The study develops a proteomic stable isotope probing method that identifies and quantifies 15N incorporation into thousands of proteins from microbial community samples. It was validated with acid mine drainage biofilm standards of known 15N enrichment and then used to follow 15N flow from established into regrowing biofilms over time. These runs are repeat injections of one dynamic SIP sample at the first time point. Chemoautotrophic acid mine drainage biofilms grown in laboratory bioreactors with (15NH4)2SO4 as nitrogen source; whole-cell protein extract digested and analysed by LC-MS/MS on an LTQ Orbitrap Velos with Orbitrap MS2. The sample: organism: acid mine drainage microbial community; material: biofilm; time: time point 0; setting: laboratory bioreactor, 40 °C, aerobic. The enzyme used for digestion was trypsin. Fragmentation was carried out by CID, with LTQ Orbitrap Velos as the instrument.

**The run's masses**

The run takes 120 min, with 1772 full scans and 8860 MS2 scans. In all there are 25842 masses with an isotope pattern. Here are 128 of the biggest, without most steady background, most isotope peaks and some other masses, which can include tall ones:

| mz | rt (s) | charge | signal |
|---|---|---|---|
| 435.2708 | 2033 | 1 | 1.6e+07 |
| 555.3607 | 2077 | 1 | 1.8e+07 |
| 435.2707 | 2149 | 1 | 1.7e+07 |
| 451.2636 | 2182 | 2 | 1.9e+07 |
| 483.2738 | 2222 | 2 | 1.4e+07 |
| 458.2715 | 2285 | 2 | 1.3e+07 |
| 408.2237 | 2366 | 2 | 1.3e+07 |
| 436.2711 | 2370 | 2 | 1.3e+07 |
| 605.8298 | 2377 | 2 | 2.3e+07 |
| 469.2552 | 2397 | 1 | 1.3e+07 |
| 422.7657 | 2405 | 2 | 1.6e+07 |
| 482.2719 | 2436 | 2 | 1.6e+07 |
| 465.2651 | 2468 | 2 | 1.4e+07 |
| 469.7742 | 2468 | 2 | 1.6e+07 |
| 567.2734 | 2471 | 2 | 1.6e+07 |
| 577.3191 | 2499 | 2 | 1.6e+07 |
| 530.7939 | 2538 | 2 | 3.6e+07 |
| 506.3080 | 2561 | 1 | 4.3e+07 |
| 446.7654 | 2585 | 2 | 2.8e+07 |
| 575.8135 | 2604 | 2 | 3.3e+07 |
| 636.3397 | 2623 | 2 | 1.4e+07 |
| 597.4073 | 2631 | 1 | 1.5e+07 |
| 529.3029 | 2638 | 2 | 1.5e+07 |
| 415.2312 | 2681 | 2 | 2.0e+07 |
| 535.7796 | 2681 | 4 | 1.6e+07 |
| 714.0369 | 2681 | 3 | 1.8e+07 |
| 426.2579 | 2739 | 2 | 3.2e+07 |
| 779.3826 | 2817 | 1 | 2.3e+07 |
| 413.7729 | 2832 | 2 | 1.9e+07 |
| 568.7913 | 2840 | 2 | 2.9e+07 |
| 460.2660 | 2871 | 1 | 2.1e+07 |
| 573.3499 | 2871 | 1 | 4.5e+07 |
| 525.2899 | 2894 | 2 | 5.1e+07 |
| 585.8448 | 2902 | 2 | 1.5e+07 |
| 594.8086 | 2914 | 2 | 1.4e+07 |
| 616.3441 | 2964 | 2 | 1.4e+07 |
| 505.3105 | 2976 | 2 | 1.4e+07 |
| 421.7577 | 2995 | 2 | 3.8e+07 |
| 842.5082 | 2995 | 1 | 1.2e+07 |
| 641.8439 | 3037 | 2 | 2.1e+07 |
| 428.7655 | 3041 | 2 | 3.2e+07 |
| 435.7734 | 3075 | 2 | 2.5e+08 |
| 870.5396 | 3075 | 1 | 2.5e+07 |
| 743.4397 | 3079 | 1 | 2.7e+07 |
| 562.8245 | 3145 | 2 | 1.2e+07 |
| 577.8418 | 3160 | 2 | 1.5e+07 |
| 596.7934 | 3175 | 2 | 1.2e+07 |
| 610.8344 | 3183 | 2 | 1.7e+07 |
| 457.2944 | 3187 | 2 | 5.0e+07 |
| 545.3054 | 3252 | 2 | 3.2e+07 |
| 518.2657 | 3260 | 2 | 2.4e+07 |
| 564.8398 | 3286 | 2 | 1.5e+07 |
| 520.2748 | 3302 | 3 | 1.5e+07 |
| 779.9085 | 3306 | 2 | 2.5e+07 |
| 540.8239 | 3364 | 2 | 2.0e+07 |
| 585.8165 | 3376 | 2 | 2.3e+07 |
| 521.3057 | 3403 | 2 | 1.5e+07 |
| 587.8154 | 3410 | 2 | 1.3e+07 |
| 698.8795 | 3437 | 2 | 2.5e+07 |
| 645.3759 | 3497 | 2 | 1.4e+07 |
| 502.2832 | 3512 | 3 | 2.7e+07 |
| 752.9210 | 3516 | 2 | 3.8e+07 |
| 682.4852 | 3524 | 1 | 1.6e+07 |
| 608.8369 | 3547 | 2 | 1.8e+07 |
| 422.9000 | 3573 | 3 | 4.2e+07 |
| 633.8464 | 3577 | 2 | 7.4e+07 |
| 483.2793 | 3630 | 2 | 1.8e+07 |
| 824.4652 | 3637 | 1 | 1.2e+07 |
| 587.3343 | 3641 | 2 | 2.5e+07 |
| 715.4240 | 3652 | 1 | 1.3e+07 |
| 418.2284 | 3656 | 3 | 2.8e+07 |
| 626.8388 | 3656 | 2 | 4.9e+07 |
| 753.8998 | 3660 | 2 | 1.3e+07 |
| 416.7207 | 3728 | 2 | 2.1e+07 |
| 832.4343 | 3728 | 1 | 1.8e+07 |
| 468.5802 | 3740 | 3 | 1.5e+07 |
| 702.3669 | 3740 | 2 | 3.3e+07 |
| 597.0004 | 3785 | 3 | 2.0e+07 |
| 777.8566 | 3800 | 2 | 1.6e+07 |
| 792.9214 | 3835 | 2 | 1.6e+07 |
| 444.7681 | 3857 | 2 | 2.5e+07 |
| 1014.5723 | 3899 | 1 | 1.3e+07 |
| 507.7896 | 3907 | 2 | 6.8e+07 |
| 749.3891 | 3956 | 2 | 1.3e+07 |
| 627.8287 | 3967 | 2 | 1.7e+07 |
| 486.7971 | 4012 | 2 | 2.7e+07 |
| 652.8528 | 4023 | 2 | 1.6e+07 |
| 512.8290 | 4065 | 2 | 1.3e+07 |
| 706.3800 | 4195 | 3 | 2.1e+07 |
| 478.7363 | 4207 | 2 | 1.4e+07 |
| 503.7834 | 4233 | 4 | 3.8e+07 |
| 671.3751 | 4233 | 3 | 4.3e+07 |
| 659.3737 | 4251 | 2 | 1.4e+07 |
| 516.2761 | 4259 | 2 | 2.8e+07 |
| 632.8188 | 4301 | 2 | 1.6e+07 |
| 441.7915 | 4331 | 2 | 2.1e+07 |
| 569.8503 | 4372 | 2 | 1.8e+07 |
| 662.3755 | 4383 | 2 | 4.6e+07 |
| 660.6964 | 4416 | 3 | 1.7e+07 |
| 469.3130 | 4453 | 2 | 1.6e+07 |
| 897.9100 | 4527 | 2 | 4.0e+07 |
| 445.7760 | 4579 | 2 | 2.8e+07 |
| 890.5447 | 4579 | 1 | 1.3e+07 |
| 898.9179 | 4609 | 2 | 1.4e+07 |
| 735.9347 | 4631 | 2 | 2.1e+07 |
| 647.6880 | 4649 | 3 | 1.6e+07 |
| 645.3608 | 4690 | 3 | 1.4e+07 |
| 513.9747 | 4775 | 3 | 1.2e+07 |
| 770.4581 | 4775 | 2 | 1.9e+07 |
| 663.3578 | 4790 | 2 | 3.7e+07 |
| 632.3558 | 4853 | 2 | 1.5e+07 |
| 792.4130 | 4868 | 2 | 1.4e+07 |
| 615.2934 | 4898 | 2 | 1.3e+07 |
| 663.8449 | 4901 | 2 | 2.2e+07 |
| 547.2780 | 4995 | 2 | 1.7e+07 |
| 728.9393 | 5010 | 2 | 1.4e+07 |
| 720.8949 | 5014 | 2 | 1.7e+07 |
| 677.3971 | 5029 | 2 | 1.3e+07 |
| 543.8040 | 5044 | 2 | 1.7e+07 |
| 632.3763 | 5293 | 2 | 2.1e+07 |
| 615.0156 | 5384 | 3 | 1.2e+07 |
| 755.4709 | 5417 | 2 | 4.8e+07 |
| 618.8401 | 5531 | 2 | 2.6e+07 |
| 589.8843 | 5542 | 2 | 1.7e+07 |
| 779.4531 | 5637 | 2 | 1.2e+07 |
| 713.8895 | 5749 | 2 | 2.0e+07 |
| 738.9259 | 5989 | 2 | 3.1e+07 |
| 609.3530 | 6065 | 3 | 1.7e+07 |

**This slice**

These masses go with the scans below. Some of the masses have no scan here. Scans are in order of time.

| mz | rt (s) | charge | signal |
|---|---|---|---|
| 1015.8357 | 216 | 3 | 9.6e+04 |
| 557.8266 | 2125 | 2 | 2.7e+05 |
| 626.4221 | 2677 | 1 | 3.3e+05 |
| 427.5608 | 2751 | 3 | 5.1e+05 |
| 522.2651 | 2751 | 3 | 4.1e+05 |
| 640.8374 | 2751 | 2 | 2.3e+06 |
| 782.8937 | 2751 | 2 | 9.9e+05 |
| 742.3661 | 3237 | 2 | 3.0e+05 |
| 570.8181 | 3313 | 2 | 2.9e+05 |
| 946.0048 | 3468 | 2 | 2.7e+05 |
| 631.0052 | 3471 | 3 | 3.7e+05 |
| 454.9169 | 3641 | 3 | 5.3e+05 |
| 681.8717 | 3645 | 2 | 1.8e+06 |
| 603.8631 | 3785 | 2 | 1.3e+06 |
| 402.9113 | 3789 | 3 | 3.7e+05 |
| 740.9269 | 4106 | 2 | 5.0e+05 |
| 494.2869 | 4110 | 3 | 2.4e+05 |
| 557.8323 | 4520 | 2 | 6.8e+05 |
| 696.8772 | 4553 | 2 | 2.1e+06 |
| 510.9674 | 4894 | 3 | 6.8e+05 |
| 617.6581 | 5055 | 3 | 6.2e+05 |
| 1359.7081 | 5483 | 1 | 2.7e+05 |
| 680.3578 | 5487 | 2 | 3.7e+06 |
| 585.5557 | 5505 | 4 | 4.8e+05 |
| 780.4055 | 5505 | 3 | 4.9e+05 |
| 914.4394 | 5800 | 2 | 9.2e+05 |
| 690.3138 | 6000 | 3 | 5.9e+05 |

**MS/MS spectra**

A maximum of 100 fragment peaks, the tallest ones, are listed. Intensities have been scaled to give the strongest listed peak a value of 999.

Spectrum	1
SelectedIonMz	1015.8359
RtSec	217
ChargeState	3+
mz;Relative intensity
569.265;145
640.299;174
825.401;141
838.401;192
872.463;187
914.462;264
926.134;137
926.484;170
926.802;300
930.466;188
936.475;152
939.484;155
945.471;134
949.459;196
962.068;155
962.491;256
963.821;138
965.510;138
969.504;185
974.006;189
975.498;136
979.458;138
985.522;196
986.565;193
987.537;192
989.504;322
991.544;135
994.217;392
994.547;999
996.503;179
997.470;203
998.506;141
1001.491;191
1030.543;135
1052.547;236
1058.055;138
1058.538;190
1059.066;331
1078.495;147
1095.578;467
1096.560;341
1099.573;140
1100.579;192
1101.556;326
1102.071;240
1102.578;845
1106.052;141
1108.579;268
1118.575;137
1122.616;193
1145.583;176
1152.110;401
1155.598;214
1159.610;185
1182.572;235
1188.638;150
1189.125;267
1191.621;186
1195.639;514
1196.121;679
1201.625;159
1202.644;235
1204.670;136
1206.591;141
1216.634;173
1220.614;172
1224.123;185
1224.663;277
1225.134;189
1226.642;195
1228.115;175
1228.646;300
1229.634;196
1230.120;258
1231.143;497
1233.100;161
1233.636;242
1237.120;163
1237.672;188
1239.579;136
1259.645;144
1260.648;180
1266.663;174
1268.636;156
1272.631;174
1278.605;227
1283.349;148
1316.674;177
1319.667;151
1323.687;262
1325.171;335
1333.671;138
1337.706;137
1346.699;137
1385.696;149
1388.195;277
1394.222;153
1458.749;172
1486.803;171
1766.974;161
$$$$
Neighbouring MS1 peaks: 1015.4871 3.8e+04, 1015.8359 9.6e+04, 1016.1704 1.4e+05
Proposed peptide: no peptide assigned

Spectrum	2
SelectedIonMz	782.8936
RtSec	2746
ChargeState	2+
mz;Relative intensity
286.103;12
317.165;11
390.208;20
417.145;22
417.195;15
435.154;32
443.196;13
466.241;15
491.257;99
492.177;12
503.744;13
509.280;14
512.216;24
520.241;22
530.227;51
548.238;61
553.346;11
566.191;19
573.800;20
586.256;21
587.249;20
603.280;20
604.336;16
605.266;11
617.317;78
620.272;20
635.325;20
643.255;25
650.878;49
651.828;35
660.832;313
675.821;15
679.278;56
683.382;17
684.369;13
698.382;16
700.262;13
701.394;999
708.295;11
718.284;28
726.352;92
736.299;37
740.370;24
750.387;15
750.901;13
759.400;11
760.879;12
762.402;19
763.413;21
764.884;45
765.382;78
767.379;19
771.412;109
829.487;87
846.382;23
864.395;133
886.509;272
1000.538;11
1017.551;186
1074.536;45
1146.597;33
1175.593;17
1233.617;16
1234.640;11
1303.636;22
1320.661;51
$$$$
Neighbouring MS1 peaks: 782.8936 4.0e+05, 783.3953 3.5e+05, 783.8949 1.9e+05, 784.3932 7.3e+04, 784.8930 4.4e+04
Proposed peptide: IMSSEMGKPITQSR [very strong, 99%]
Labelled peaks: internal MGK = 317.17 | y(3) = 390.21 | internal MSSE = 435.15 | y(4) = 491.26 | y(9)(2+) = 509.28 | a(5) = 520.24 | b(5)-H2O = 530.23 | b(5) = 548.24 | y(10)(2+) = 573.80 | y(5) = 604.34 | y(11)(2+) = 617.32 | y(12)-H2O(2+) = 651.83 | y(12)(2+) = 660.83 | b(6) = 679.28 | y(6)-H2O = 683.38 | y(6)-NH3 = 684.37 | y(6) = 701.39 | b(7)-H2O = 718.28 | y(13)(2+) = 726.35 | b(7) = 736.30 | y(7) = 829.49 | b(8)-H2O = 846.38 | b(8) = 864.40 | y(8) = 886.51 | y(9) = 1017.55 | b(10) = 1074.54 | y(10) = 1146.60 | y(11) = 1233.62 | b(12) = 1303.64 | y(12) = 1320.66

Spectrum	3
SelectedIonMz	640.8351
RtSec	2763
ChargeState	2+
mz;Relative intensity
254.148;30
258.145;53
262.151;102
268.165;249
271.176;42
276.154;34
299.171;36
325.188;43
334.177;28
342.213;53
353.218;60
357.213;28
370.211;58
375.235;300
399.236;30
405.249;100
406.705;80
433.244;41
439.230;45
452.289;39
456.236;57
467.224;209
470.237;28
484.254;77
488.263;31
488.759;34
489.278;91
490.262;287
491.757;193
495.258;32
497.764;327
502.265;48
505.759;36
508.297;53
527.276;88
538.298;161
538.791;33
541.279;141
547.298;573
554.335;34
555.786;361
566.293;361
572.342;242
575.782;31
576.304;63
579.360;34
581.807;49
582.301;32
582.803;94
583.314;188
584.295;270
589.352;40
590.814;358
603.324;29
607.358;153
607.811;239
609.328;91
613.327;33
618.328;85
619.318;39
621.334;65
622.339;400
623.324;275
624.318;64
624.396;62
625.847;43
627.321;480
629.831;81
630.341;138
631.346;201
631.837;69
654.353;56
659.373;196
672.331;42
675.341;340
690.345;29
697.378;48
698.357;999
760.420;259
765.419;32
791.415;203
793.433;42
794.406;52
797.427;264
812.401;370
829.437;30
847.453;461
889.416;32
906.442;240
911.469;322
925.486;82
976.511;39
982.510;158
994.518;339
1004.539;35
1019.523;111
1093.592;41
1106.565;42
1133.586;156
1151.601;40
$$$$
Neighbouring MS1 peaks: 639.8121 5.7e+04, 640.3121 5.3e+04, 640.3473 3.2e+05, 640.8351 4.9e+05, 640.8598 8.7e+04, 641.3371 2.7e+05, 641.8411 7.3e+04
Proposed peptide: LGGAANVAHN[+0.9840]ISR [very strong, 99%]
Labelled peaks: y(2) = 262.15 | a(4) = 271.18 | b(4) = 299.17 | a(5) = 342.21 | b(5) = 370.21 | y(3) = 375.24 | y(8)(2+) = 456.24 | b(6)-NH3 = 467.22 | b(6) = 484.25 | y(4) = 490.26 | y(9)(2+) = 491.76 | y(10)(2+) = 527.28 | y(11)(2+) = 555.79 | b(7)-NH3 = 566.29 | y(12)-NH3(2+) = 575.78 | b(7) = 583.31 | y(12)(2+) = 584.30 | y(5) = 627.32 | p-H2O(2+) = 631.84 | b(8) = 654.35 | y(6) = 698.36 | b(9) = 791.42 | y(7) = 797.43 | b(10)-NH3 = 889.42 | b(10) = 906.44 | y(8) = 911.47 | y(9) = 982.51 | b(11) = 1019.52 | b(12) = 1106.57

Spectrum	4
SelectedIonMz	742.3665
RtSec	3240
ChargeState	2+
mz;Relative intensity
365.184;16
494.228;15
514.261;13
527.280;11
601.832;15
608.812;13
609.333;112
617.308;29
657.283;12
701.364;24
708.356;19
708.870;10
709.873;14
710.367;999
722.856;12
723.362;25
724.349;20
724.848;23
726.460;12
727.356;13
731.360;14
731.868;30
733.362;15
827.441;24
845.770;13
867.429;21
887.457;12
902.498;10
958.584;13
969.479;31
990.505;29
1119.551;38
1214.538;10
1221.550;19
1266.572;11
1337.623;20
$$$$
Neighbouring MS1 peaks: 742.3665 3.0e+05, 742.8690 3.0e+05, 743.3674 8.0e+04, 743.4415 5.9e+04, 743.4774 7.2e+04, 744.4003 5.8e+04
Proposed peptide: LREMSPLYEM[+15.9949]AK [strong, 90%]
Labelled peaks: y(3) = 365.18 | y(4) = 494.23 | b(5) = 617.31 | y(5) = 657.28 | p-CH4SO(2+) = 710.37 | p-H2O(2+) = 733.36 | b(7) = 827.44 | y(7) = 867.43 | b(8) = 990.51 | b(9) = 1119.55 | y(10) = 1214.54 | b(10) = 1266.57 | b(11) = 1337.62

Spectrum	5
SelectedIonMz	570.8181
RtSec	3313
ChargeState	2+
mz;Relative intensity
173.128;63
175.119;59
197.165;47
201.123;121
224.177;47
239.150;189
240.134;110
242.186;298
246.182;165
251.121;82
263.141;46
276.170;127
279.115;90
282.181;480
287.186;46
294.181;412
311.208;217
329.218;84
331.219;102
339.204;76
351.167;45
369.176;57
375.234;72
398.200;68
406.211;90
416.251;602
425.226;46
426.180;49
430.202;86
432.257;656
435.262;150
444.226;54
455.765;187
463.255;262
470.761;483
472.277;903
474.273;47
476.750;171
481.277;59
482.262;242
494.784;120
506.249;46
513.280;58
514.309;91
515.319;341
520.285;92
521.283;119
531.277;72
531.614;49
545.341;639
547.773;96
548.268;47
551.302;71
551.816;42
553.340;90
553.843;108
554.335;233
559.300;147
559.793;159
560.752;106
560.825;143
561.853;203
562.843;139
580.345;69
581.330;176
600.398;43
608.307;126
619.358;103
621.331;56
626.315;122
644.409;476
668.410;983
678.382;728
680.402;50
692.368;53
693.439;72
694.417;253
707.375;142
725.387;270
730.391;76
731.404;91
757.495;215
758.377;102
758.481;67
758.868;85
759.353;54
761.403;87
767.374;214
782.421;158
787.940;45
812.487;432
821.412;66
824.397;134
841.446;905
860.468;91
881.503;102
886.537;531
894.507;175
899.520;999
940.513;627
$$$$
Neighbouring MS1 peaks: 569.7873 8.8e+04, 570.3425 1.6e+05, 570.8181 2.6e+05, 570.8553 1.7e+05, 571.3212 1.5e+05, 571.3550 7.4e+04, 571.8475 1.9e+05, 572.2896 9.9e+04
Proposed peptide: VTVYYVPATK [very strong, 99%]
Labelled peaks: a(2) = 173.13 | b(2) = 201.12 | b(3)-H2O = 282.18 | y(4) = 416.25 | a(4) = 435.26 | b(4) = 463.26 | y(8)(2+) = 470.76 | y(5) = 515.32 | y(9)(2+) = 521.28 | b(5)-H2O = 608.31 | b(5) = 626.32 | y(6) = 678.38 | b(6)-H2O = 707.38 | b(6) = 725.39 | y(7) = 841.45 | y(8) = 940.51

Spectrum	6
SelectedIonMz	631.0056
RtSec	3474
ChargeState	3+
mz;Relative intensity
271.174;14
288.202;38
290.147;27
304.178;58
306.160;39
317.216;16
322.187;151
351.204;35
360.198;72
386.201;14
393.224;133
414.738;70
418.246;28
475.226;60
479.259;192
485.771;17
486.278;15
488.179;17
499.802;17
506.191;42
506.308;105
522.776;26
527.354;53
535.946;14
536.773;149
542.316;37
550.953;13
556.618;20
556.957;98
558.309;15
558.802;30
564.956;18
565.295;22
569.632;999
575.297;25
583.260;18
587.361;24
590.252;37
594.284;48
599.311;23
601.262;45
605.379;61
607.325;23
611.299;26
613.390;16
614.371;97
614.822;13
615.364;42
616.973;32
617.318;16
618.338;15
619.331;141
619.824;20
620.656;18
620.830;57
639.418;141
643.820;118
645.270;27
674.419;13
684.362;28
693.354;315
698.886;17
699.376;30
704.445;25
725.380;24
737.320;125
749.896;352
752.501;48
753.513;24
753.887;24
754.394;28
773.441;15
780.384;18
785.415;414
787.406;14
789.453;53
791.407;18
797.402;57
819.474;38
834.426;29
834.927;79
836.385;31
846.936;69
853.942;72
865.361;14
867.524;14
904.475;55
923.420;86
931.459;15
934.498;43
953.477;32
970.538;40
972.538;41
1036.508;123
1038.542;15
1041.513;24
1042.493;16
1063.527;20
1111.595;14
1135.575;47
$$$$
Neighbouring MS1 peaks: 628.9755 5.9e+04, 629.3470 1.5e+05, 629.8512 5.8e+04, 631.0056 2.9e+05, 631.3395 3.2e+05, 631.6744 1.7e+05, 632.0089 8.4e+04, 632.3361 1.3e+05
Proposed peptide: AIHAIVVDDESPREALR [very strong, 99%]
Labelled peaks: y(2)-NH3 = 271.17 | y(2) = 288.20 | b(3)-H2O = 304.18 | b(3) = 322.19 | b(4) = 393.22 | y(7)(2+) = 414.74 | y(8)(2+) = 479.26 | b(5) = 506.31 | y(9)(2+) = 536.77 | y(15)(3+) = 569.63 | b(6)-H2O = 587.36 | y(10)(2+) = 594.28 | b(6) = 605.38 | y(16)(3+) = 607.33 | y(11)(2+) = 643.82 | y(12)(2+) = 693.35 | b(7) = 704.45 | y(13)(2+) = 749.90 | y(14)(2+) = 785.42 | b(8) = 819.47 | y(15)(2+) = 853.94 | b(9) = 934.50

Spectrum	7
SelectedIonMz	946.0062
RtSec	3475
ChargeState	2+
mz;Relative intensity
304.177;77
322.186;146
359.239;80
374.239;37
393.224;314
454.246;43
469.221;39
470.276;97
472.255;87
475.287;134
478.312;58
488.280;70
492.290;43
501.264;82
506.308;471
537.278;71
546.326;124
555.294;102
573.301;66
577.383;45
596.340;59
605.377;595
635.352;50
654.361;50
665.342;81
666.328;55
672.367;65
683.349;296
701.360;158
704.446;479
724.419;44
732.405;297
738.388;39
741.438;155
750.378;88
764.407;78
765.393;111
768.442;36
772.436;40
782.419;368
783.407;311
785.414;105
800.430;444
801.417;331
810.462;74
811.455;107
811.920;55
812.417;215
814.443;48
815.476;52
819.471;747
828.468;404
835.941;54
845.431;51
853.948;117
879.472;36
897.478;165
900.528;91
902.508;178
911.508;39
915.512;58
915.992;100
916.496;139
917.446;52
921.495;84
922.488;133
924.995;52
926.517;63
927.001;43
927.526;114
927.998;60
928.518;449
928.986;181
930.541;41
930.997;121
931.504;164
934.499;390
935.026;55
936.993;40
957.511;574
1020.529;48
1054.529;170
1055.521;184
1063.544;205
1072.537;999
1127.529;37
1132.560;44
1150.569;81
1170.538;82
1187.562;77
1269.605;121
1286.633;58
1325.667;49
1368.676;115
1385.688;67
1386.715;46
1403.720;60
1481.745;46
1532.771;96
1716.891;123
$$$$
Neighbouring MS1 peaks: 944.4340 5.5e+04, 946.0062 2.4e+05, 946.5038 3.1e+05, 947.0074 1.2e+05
Same neutral mass as scan 6, in a different charge state and at about the same time. Shared peaks include that scan's b(4), b(5), b(6), b(7), b(8), b(9), y(14)(2+) and y(15)(2+).
Proposed peptide: AIHAIVVDDESPREALR [very strong, 99%]
Labelled peaks: b(3)-H2O = 304.18 | b(3) = 322.19 | y(3) = 359.24 | b(4) = 393.22 | y(4)-H2O = 470.28 | a(5) = 478.31 | y(4) = 488.28 | b(5) = 506.31 | a(6) = 577.38 | b(6) = 605.38 | b(7) = 704.45 | y(6) = 741.44 | y(14)(2+) = 785.41 | y(7)-H2O = 810.46 | b(8) = 819.47 | y(7) = 828.47 | y(15)-NH3(2+) = 845.43 | y(15)(2+) = 853.95 | b(9)-H2O = 916.50 | b(9) = 934.50 | p-H2O(2+) = 936.99 | y(8) = 957.51 | y(9)-H2O = 1054.53 | y(9)-NH3 = 1055.52 | b(10) = 1063.54 | y(9) = 1072.54 | b(11)-H2O = 1132.56 | b(11) = 1150.57 | y(10)-NH3 = 1170.54 | y(10) = 1187.56 | y(11)-NH3 = 1269.61 | y(11) = 1286.63 | y(12)-NH3 = 1368.68 | b(13) = 1403.72 | y(13)-NH3 = 1481.75 | b(14) = 1532.77 | b(16) = 1716.89

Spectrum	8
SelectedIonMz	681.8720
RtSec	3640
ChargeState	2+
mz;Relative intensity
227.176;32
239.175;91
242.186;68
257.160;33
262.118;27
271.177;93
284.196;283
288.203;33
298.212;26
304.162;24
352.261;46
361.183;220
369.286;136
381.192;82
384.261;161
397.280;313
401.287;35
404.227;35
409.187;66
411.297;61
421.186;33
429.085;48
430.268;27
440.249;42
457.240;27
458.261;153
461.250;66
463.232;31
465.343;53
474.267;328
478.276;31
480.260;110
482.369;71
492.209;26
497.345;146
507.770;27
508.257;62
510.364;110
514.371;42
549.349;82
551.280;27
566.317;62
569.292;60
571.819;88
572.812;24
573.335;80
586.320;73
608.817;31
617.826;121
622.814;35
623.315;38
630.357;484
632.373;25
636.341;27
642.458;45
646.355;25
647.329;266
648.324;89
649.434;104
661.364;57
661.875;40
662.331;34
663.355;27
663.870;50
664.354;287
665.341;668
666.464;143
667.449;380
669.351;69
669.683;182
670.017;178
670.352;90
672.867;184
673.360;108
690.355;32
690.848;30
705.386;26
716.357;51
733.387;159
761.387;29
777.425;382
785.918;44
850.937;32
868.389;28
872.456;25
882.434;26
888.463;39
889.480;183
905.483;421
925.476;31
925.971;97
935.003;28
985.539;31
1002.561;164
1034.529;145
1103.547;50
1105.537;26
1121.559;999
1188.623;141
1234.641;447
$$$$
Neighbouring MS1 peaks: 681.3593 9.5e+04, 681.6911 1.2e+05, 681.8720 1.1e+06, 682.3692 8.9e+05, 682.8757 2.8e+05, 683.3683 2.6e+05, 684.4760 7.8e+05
Proposed peptide: KISEQFGVLGER [very strong, 99%]
Labelled peaks: b(2) = 242.19 | y(2) = 304.16 | y(3) = 361.18 | a(4) = 430.27 | b(4)-H2O = 440.25 | y(4)-NH3 = 457.24 | b(4) = 458.26 | y(4) = 474.27 | internal SEQF = 492.21 | b(5)-NH3 = 569.29 | y(5) = 573.34 | b(5) = 586.32 | y(11)-H2O(2+) = 608.82 | y(11)(2+) = 617.83 | y(6) = 630.36 | p-H2O(2+) = 672.87 | p-NH3(2+) = 673.36 | b(6)-NH3 = 716.36 | b(6) = 733.39 | y(7) = 777.43 | b(8)-NH3 = 872.46 | y(8)-NH3 = 888.46 | b(8) = 889.48 | y(8) = 905.48 | b(9)-NH3 = 985.54 | b(9) = 1002.56 | y(9) = 1034.53 | y(10)-H2O = 1103.55 | y(10) = 1121.56 | b(11) = 1188.62 | y(11) = 1234.64

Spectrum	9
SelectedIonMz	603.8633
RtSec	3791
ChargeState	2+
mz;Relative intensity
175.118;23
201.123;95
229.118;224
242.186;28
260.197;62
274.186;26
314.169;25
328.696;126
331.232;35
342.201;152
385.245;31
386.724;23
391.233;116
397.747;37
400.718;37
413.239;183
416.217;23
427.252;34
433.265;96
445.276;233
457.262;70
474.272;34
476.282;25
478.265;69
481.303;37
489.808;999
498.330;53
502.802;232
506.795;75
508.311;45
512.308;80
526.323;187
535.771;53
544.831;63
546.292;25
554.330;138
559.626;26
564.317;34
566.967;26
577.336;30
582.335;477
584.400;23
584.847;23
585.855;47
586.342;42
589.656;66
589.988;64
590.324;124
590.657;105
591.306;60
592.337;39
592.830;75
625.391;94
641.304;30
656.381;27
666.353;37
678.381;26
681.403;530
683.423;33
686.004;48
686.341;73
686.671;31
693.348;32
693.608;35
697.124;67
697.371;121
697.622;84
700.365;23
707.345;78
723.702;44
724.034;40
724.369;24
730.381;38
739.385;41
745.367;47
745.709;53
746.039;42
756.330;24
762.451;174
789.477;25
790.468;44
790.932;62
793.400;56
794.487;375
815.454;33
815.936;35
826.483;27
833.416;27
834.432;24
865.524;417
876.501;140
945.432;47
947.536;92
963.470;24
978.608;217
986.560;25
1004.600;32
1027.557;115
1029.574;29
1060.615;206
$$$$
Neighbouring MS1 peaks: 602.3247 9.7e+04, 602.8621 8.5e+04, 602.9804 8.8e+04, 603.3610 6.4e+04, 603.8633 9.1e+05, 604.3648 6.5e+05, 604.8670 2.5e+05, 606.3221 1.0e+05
Proposed peptide: VEIALVHNALK [very strong, 99%]
Labelled peaks: a(2) = 201.12 | b(2) = 229.12 | y(2)-H2O = 242.19 | y(2) = 260.20 | internal EIA = 314.17 | y(3) = 331.23 | b(3) = 342.20 | a(4) = 385.25 | y(7)(2+) = 397.75 | b(4) = 413.24 | internal EIAL = 427.25 | y(8)(2+) = 433.27 | y(4) = 445.28 | b(9)(2+) = 474.27 | y(9)(2+) = 489.81 | a(5) = 498.33 | b(5)-H2O = 508.31 | b(5) = 526.32 | y(10)(2+) = 554.33 | y(5) = 582.34 | b(6) = 625.39 | y(6) = 681.40 | b(7) = 762.45 | y(7) = 794.49 | y(8) = 865.52 | b(9) = 947.54 | y(9) = 978.61 | b(10) = 1060.62

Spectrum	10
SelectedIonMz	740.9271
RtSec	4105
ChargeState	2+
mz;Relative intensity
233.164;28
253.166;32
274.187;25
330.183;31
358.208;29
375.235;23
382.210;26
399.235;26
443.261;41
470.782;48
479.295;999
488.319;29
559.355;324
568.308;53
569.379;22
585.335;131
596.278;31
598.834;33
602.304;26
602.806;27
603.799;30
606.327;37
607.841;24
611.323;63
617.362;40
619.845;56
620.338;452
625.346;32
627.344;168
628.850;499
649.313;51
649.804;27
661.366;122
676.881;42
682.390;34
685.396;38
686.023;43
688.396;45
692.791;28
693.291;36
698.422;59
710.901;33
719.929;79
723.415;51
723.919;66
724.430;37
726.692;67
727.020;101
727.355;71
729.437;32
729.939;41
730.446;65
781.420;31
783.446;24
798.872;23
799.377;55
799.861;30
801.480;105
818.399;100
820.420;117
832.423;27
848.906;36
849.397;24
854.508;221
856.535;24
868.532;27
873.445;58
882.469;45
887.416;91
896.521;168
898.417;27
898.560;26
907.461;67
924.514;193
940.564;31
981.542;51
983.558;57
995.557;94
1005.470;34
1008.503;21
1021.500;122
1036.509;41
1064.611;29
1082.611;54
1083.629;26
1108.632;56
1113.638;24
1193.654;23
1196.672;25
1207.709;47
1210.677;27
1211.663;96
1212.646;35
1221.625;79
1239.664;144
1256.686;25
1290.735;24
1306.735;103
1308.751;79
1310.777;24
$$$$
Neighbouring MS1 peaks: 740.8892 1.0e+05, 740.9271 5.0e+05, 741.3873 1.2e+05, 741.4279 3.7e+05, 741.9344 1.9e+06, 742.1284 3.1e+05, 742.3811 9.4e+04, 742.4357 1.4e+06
Proposed peptide: LREVEGVIPALER [very strong, 99%]
Labelled peaks: b(2)-NH3 = 253.17 | b(3)-NH3 = 382.21 | b(3) = 399.24 | y(5)-NH3 = 568.31 | y(5) = 585.34 | b(5) = 627.34 | y(6) = 698.42 | y(8) = 854.51 | b(8) = 896.52 | y(9) = 983.56 | b(10) = 1064.61 | y(10) = 1082.61 | y(11)-H2O = 1193.65 | y(11) = 1211.66 | b(12) = 1306.74

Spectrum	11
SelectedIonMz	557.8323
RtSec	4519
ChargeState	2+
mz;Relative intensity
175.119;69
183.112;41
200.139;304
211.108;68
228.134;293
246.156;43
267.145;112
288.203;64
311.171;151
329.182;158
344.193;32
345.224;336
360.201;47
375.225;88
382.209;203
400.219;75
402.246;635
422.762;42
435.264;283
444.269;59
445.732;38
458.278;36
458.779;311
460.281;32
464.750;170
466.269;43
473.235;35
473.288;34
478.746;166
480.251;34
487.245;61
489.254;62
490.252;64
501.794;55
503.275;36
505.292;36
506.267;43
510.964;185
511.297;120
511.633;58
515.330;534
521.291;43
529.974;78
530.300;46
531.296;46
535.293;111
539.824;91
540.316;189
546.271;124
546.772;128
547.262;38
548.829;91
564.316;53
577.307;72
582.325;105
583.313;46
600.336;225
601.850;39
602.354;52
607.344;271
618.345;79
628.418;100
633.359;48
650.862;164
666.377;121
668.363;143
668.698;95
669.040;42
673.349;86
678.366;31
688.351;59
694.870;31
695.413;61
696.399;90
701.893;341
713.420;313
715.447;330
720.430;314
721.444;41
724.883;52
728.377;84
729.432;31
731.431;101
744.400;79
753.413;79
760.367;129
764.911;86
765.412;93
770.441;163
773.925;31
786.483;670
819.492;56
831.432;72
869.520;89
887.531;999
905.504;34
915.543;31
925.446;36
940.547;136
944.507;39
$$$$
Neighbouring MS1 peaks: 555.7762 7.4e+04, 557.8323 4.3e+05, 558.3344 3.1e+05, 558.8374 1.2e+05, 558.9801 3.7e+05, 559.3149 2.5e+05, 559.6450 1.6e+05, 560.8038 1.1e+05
Proposed peptide: NLTASLIGGIR [very strong, 99%]
Labelled peaks: y(1) = 175.12 | a(2) = 200.14 | b(2)-NH3 = 211.11 | b(2) = 228.13 | y(2) = 288.20 | b(3)-H2O = 311.17 | b(3) = 329.18 | y(3) = 345.22 | b(4)-H2O = 382.21 | b(4) = 400.22 | y(4) = 402.25 | y(9)-H2O(2+) = 435.26 | y(9)(2+) = 444.27 | y(5) = 515.33 | p-H2O(2+) = 548.83 | b(6)-H2O = 582.33 | b(6)-NH3 = 583.31 | b(6) = 600.34 | y(6) = 628.42 | b(7)-H2O = 695.41 | b(7)-NH3 = 696.40 | b(7) = 713.42 | y(7) = 715.45 | b(8)-NH3 = 753.41 | b(8) = 770.44 | y(8) = 786.48 | y(9)-H2O = 869.52 | y(9) = 887.53 | b(10) = 940.55

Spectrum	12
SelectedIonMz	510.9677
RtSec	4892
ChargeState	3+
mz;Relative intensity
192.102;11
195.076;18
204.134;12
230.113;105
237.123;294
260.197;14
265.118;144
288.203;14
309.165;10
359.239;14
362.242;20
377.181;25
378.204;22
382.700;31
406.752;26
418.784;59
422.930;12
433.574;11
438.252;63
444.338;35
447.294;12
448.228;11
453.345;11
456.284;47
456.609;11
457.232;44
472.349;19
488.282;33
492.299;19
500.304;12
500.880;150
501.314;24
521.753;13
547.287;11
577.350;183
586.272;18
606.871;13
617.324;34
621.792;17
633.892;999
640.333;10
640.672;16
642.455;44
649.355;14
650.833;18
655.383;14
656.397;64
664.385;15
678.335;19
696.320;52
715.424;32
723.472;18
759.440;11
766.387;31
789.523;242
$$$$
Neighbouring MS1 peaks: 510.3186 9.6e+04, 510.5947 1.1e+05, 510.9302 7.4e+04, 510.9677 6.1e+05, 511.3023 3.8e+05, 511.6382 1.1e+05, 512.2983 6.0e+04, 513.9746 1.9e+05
Proposed peptide: unknown

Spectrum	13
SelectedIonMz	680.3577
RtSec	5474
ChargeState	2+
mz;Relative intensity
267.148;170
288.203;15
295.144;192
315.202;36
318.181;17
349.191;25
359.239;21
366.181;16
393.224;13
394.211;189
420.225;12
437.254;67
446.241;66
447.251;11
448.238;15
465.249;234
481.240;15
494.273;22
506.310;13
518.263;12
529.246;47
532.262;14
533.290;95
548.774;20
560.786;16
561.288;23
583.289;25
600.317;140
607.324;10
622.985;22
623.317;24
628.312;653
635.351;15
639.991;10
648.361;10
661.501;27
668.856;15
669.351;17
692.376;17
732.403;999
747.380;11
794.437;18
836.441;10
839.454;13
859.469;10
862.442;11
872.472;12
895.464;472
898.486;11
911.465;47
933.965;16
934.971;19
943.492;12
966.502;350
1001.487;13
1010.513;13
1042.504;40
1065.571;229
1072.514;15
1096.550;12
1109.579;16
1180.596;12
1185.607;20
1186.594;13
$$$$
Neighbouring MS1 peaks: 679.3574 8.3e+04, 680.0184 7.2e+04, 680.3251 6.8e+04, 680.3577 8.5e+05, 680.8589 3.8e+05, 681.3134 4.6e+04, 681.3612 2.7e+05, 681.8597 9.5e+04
Proposed peptide: FFVAYPEFALR [very strong, 99%]
Labelled peaks: a(2) = 267.15 | y(2) = 288.20 | b(2) = 295.14 | y(5)(2+) = 318.18 | y(3) = 359.24 | b(3) = 394.21 | a(4) = 437.25 | y(7)(2+) = 448.24 | b(4) = 465.25 | y(4) = 506.31 | y(9)(2+) = 533.29 | a(5) = 600.32 | b(5) = 628.31 | y(5) = 635.35 | y(6) = 732.40 | y(7) = 895.46 | y(8) = 966.50 | y(9) = 1065.57 | b(9) = 1072.51 | b(10) = 1185.61

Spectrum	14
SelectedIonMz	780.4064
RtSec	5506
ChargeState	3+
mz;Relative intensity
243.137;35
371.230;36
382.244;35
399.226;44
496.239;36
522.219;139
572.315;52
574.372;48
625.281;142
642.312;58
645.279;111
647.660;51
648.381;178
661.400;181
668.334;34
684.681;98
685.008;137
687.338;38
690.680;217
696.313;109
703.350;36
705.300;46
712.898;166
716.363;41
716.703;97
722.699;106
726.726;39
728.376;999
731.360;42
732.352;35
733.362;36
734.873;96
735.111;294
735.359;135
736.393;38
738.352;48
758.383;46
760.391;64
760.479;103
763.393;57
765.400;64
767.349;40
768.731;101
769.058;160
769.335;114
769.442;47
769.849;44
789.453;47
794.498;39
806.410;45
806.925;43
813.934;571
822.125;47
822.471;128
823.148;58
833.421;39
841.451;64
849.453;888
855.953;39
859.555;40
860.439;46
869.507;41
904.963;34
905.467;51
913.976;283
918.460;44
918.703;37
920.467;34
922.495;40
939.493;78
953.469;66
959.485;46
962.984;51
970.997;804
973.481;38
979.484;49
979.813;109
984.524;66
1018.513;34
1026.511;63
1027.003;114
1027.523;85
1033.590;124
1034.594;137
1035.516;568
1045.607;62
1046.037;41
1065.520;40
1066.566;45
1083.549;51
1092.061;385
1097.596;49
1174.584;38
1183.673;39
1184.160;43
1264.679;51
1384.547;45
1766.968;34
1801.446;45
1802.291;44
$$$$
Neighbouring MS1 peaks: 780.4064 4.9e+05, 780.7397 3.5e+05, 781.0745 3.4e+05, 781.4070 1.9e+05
Proposed peptide: GVLENQ[+0.9840]AAMQ[+0.9840]HLGEVVSTLGKR [very strong, 98%]
Labelled peaks: internal LE = 243.14 | a(4) = 371.23 | b(4) = 399.23 | b(5)-NH3 = 496.24 | y(5) = 574.37 | b(6)-NH3 = 625.28 | b(6) = 642.31 | y(12)(2+) = 648.38 | y(6) = 661.40 | y(19)(3+) = 690.68 | b(7)-NH3 = 696.31 | y(13)(2+) = 712.90 | y(20)(3+) = 728.38 | y(7) = 760.48 | b(8)-NH3 = 767.35 | y(15)(2+) = 813.93 | y(16)(2+) = 849.45 | y(17)-H2O(2+) = 904.96 | y(17)-NH3(2+) = 905.47 | y(17)(2+) = 913.98 | y(18)(2+) = 971.00 | y(19)-H2O(2+) = 1026.51 | y(19)-NH3(2+) = 1027.00 | y(19)(2+) = 1035.52 | y(10) = 1045.61 | y(20)-NH3(2+) = 1083.55 | y(20)(2+) = 1092.06

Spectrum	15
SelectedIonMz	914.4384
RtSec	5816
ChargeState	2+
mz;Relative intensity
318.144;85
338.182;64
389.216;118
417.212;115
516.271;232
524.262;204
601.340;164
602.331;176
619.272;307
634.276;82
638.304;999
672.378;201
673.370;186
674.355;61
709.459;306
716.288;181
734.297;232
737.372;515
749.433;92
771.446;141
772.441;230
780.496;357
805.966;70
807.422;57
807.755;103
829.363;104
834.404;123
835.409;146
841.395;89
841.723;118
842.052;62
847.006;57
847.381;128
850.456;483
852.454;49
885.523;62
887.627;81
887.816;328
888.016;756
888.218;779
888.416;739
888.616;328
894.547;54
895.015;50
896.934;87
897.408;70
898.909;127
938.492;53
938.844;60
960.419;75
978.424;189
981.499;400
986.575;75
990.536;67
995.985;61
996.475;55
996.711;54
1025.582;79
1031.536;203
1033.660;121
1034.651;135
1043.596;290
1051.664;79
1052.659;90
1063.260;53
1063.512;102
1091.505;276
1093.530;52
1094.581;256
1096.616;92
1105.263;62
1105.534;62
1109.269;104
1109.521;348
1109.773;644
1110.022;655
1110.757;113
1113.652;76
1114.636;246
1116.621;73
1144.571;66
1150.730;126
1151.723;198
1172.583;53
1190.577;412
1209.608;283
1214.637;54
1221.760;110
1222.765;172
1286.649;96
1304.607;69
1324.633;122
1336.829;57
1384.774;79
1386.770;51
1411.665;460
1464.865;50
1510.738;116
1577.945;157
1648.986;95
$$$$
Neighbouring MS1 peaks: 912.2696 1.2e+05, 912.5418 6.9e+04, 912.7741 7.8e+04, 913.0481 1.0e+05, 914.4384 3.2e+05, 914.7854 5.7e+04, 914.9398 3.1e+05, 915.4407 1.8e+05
Proposed peptide: PGYVSDDLMLVNWYR [very strong, 99%]
Labelled peaks: b(3) = 318.14 | y(2) = 338.18 | a(4) = 389.22 | b(4) = 417.21 | y(3) = 524.26 | b(6) = 619.27 | y(4) = 638.30 | b(7)-H2O = 716.29 | b(7) = 734.30 | y(5) = 737.37 | b(8) = 847.38 | y(6) = 850.46 | b(9)-H2O = 960.42 | b(9) = 978.42 | y(7) = 981.50 | a(10) = 1063.51 | b(10) = 1091.51 | y(8) = 1094.58 | b(11) = 1190.58 | y(9) = 1209.61 | b(12) = 1304.61 | y(10) = 1324.63 | y(11) = 1411.67 | y(12) = 1510.74

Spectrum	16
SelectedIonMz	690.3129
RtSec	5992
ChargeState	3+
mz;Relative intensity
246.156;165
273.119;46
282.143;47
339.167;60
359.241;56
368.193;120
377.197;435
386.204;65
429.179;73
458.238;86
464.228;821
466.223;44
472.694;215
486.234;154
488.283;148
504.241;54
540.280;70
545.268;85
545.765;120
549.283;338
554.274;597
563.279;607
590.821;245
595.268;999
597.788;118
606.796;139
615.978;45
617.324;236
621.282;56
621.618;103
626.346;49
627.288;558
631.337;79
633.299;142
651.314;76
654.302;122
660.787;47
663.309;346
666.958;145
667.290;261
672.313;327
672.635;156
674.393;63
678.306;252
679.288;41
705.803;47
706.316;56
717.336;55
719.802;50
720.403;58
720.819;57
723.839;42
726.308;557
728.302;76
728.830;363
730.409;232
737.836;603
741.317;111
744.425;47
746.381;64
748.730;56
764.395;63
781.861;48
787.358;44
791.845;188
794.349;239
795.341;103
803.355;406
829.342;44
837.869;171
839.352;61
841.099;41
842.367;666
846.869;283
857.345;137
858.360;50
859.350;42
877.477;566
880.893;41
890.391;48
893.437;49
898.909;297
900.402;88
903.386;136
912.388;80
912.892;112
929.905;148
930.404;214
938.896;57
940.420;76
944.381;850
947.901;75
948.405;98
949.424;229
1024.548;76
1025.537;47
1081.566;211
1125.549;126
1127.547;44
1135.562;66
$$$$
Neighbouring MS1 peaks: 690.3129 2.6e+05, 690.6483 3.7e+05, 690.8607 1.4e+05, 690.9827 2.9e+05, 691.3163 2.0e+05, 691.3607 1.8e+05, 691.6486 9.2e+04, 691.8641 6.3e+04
Proposed peptide: GNTITTAEHTVSMMMSMAR [very strong, 99%]
Labelled peaks: y(2) = 246.16 | b(3) = 273.12 | b(4)-H2O = 368.19 | y(3) = 377.20 | b(4) = 386.20 | y(7)(2+) = 429.18 | y(4) = 464.23 | y(8)(2+) = 472.69 | b(11)-H2O(2+) = 554.27 | b(11)(2+) = 563.28 | y(5) = 595.27 | b(12)-H2O(2+) = 597.79 | b(12)(2+) = 606.80 | b(13)-H2O(2+) = 663.31 | b(13)(2+) = 672.31 | y(12)(2+) = 705.80 | y(6) = 726.31 | b(14)-H2O(2+) = 728.83 | b(14)(2+) = 737.84 | y(13)(2+) = 741.32 | y(14)(2+) = 791.85 | b(15)-H2O(2+) = 794.35 | b(15)(2+) = 803.36 | b(16)-H2O(2+) = 837.87 | y(15)(2+) = 842.37 | b(16)(2+) = 846.87 | y(7) = 857.35 | y(16)-NH3(2+) = 890.39 | y(16)(2+) = 898.91 | b(17)-H2O(2+) = 903.39 | b(17)(2+) = 912.39 | b(17)(2+) iso1 = 912.89 | b(18)-H2O(2+) = 938.90 | y(17)-H2O(2+) = 940.42 | y(8) = 944.38 | b(18)(2+) = 947.90 | b(18)(2+) iso1 = 948.41 | y(17)(2+) = 949.42 | b(11) = 1125.55

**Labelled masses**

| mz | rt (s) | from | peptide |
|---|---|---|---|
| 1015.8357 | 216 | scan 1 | unknown |
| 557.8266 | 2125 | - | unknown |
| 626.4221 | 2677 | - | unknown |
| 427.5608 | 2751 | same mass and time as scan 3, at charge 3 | LGGAANVAHN[+0.9840]ISR |
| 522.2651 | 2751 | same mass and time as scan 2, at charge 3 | IMSSEMGKPITQSR |
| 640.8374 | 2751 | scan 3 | LGGAANVAHN[+0.9840]ISR |
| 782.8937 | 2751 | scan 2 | IMSSEMGKPITQSR |
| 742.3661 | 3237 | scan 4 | LREMSPLYEM[+15.9949]AK |
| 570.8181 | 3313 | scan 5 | VTVYYVPATK |
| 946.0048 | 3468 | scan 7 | AIHAIVVDDESPREALR |
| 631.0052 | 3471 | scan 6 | AIHAIVVDDESPREALR |
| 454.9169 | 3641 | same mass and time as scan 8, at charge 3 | KISEQFGVLGER |
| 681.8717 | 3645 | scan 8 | KISEQFGVLGER |
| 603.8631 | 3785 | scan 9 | VEIALVHNALK |
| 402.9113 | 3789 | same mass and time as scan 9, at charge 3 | VEIALVHNALK |
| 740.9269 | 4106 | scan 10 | LREVEGVIPALER |
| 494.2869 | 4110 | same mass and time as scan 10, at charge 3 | LREVEGVIPALER |
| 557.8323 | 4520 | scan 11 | NLTASLIGGIR |
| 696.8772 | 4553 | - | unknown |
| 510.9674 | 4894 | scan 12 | unknown |
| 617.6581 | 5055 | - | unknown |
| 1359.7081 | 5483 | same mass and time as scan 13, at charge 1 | FFVAYPEFALR |
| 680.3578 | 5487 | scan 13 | FFVAYPEFALR |
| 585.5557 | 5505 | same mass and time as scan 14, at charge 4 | GVLENQ[+0.9840]AAMQ[+0.9840]HLGEVVSTLGKR |
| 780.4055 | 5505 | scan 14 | GVLENQ[+0.9840]AAMQ[+0.9840]HLGEVVSTLGKR |
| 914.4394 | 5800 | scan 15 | PGYVSDDLMLVNWYR |
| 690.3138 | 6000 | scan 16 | GNTITTAEHTVSMMMSMAR |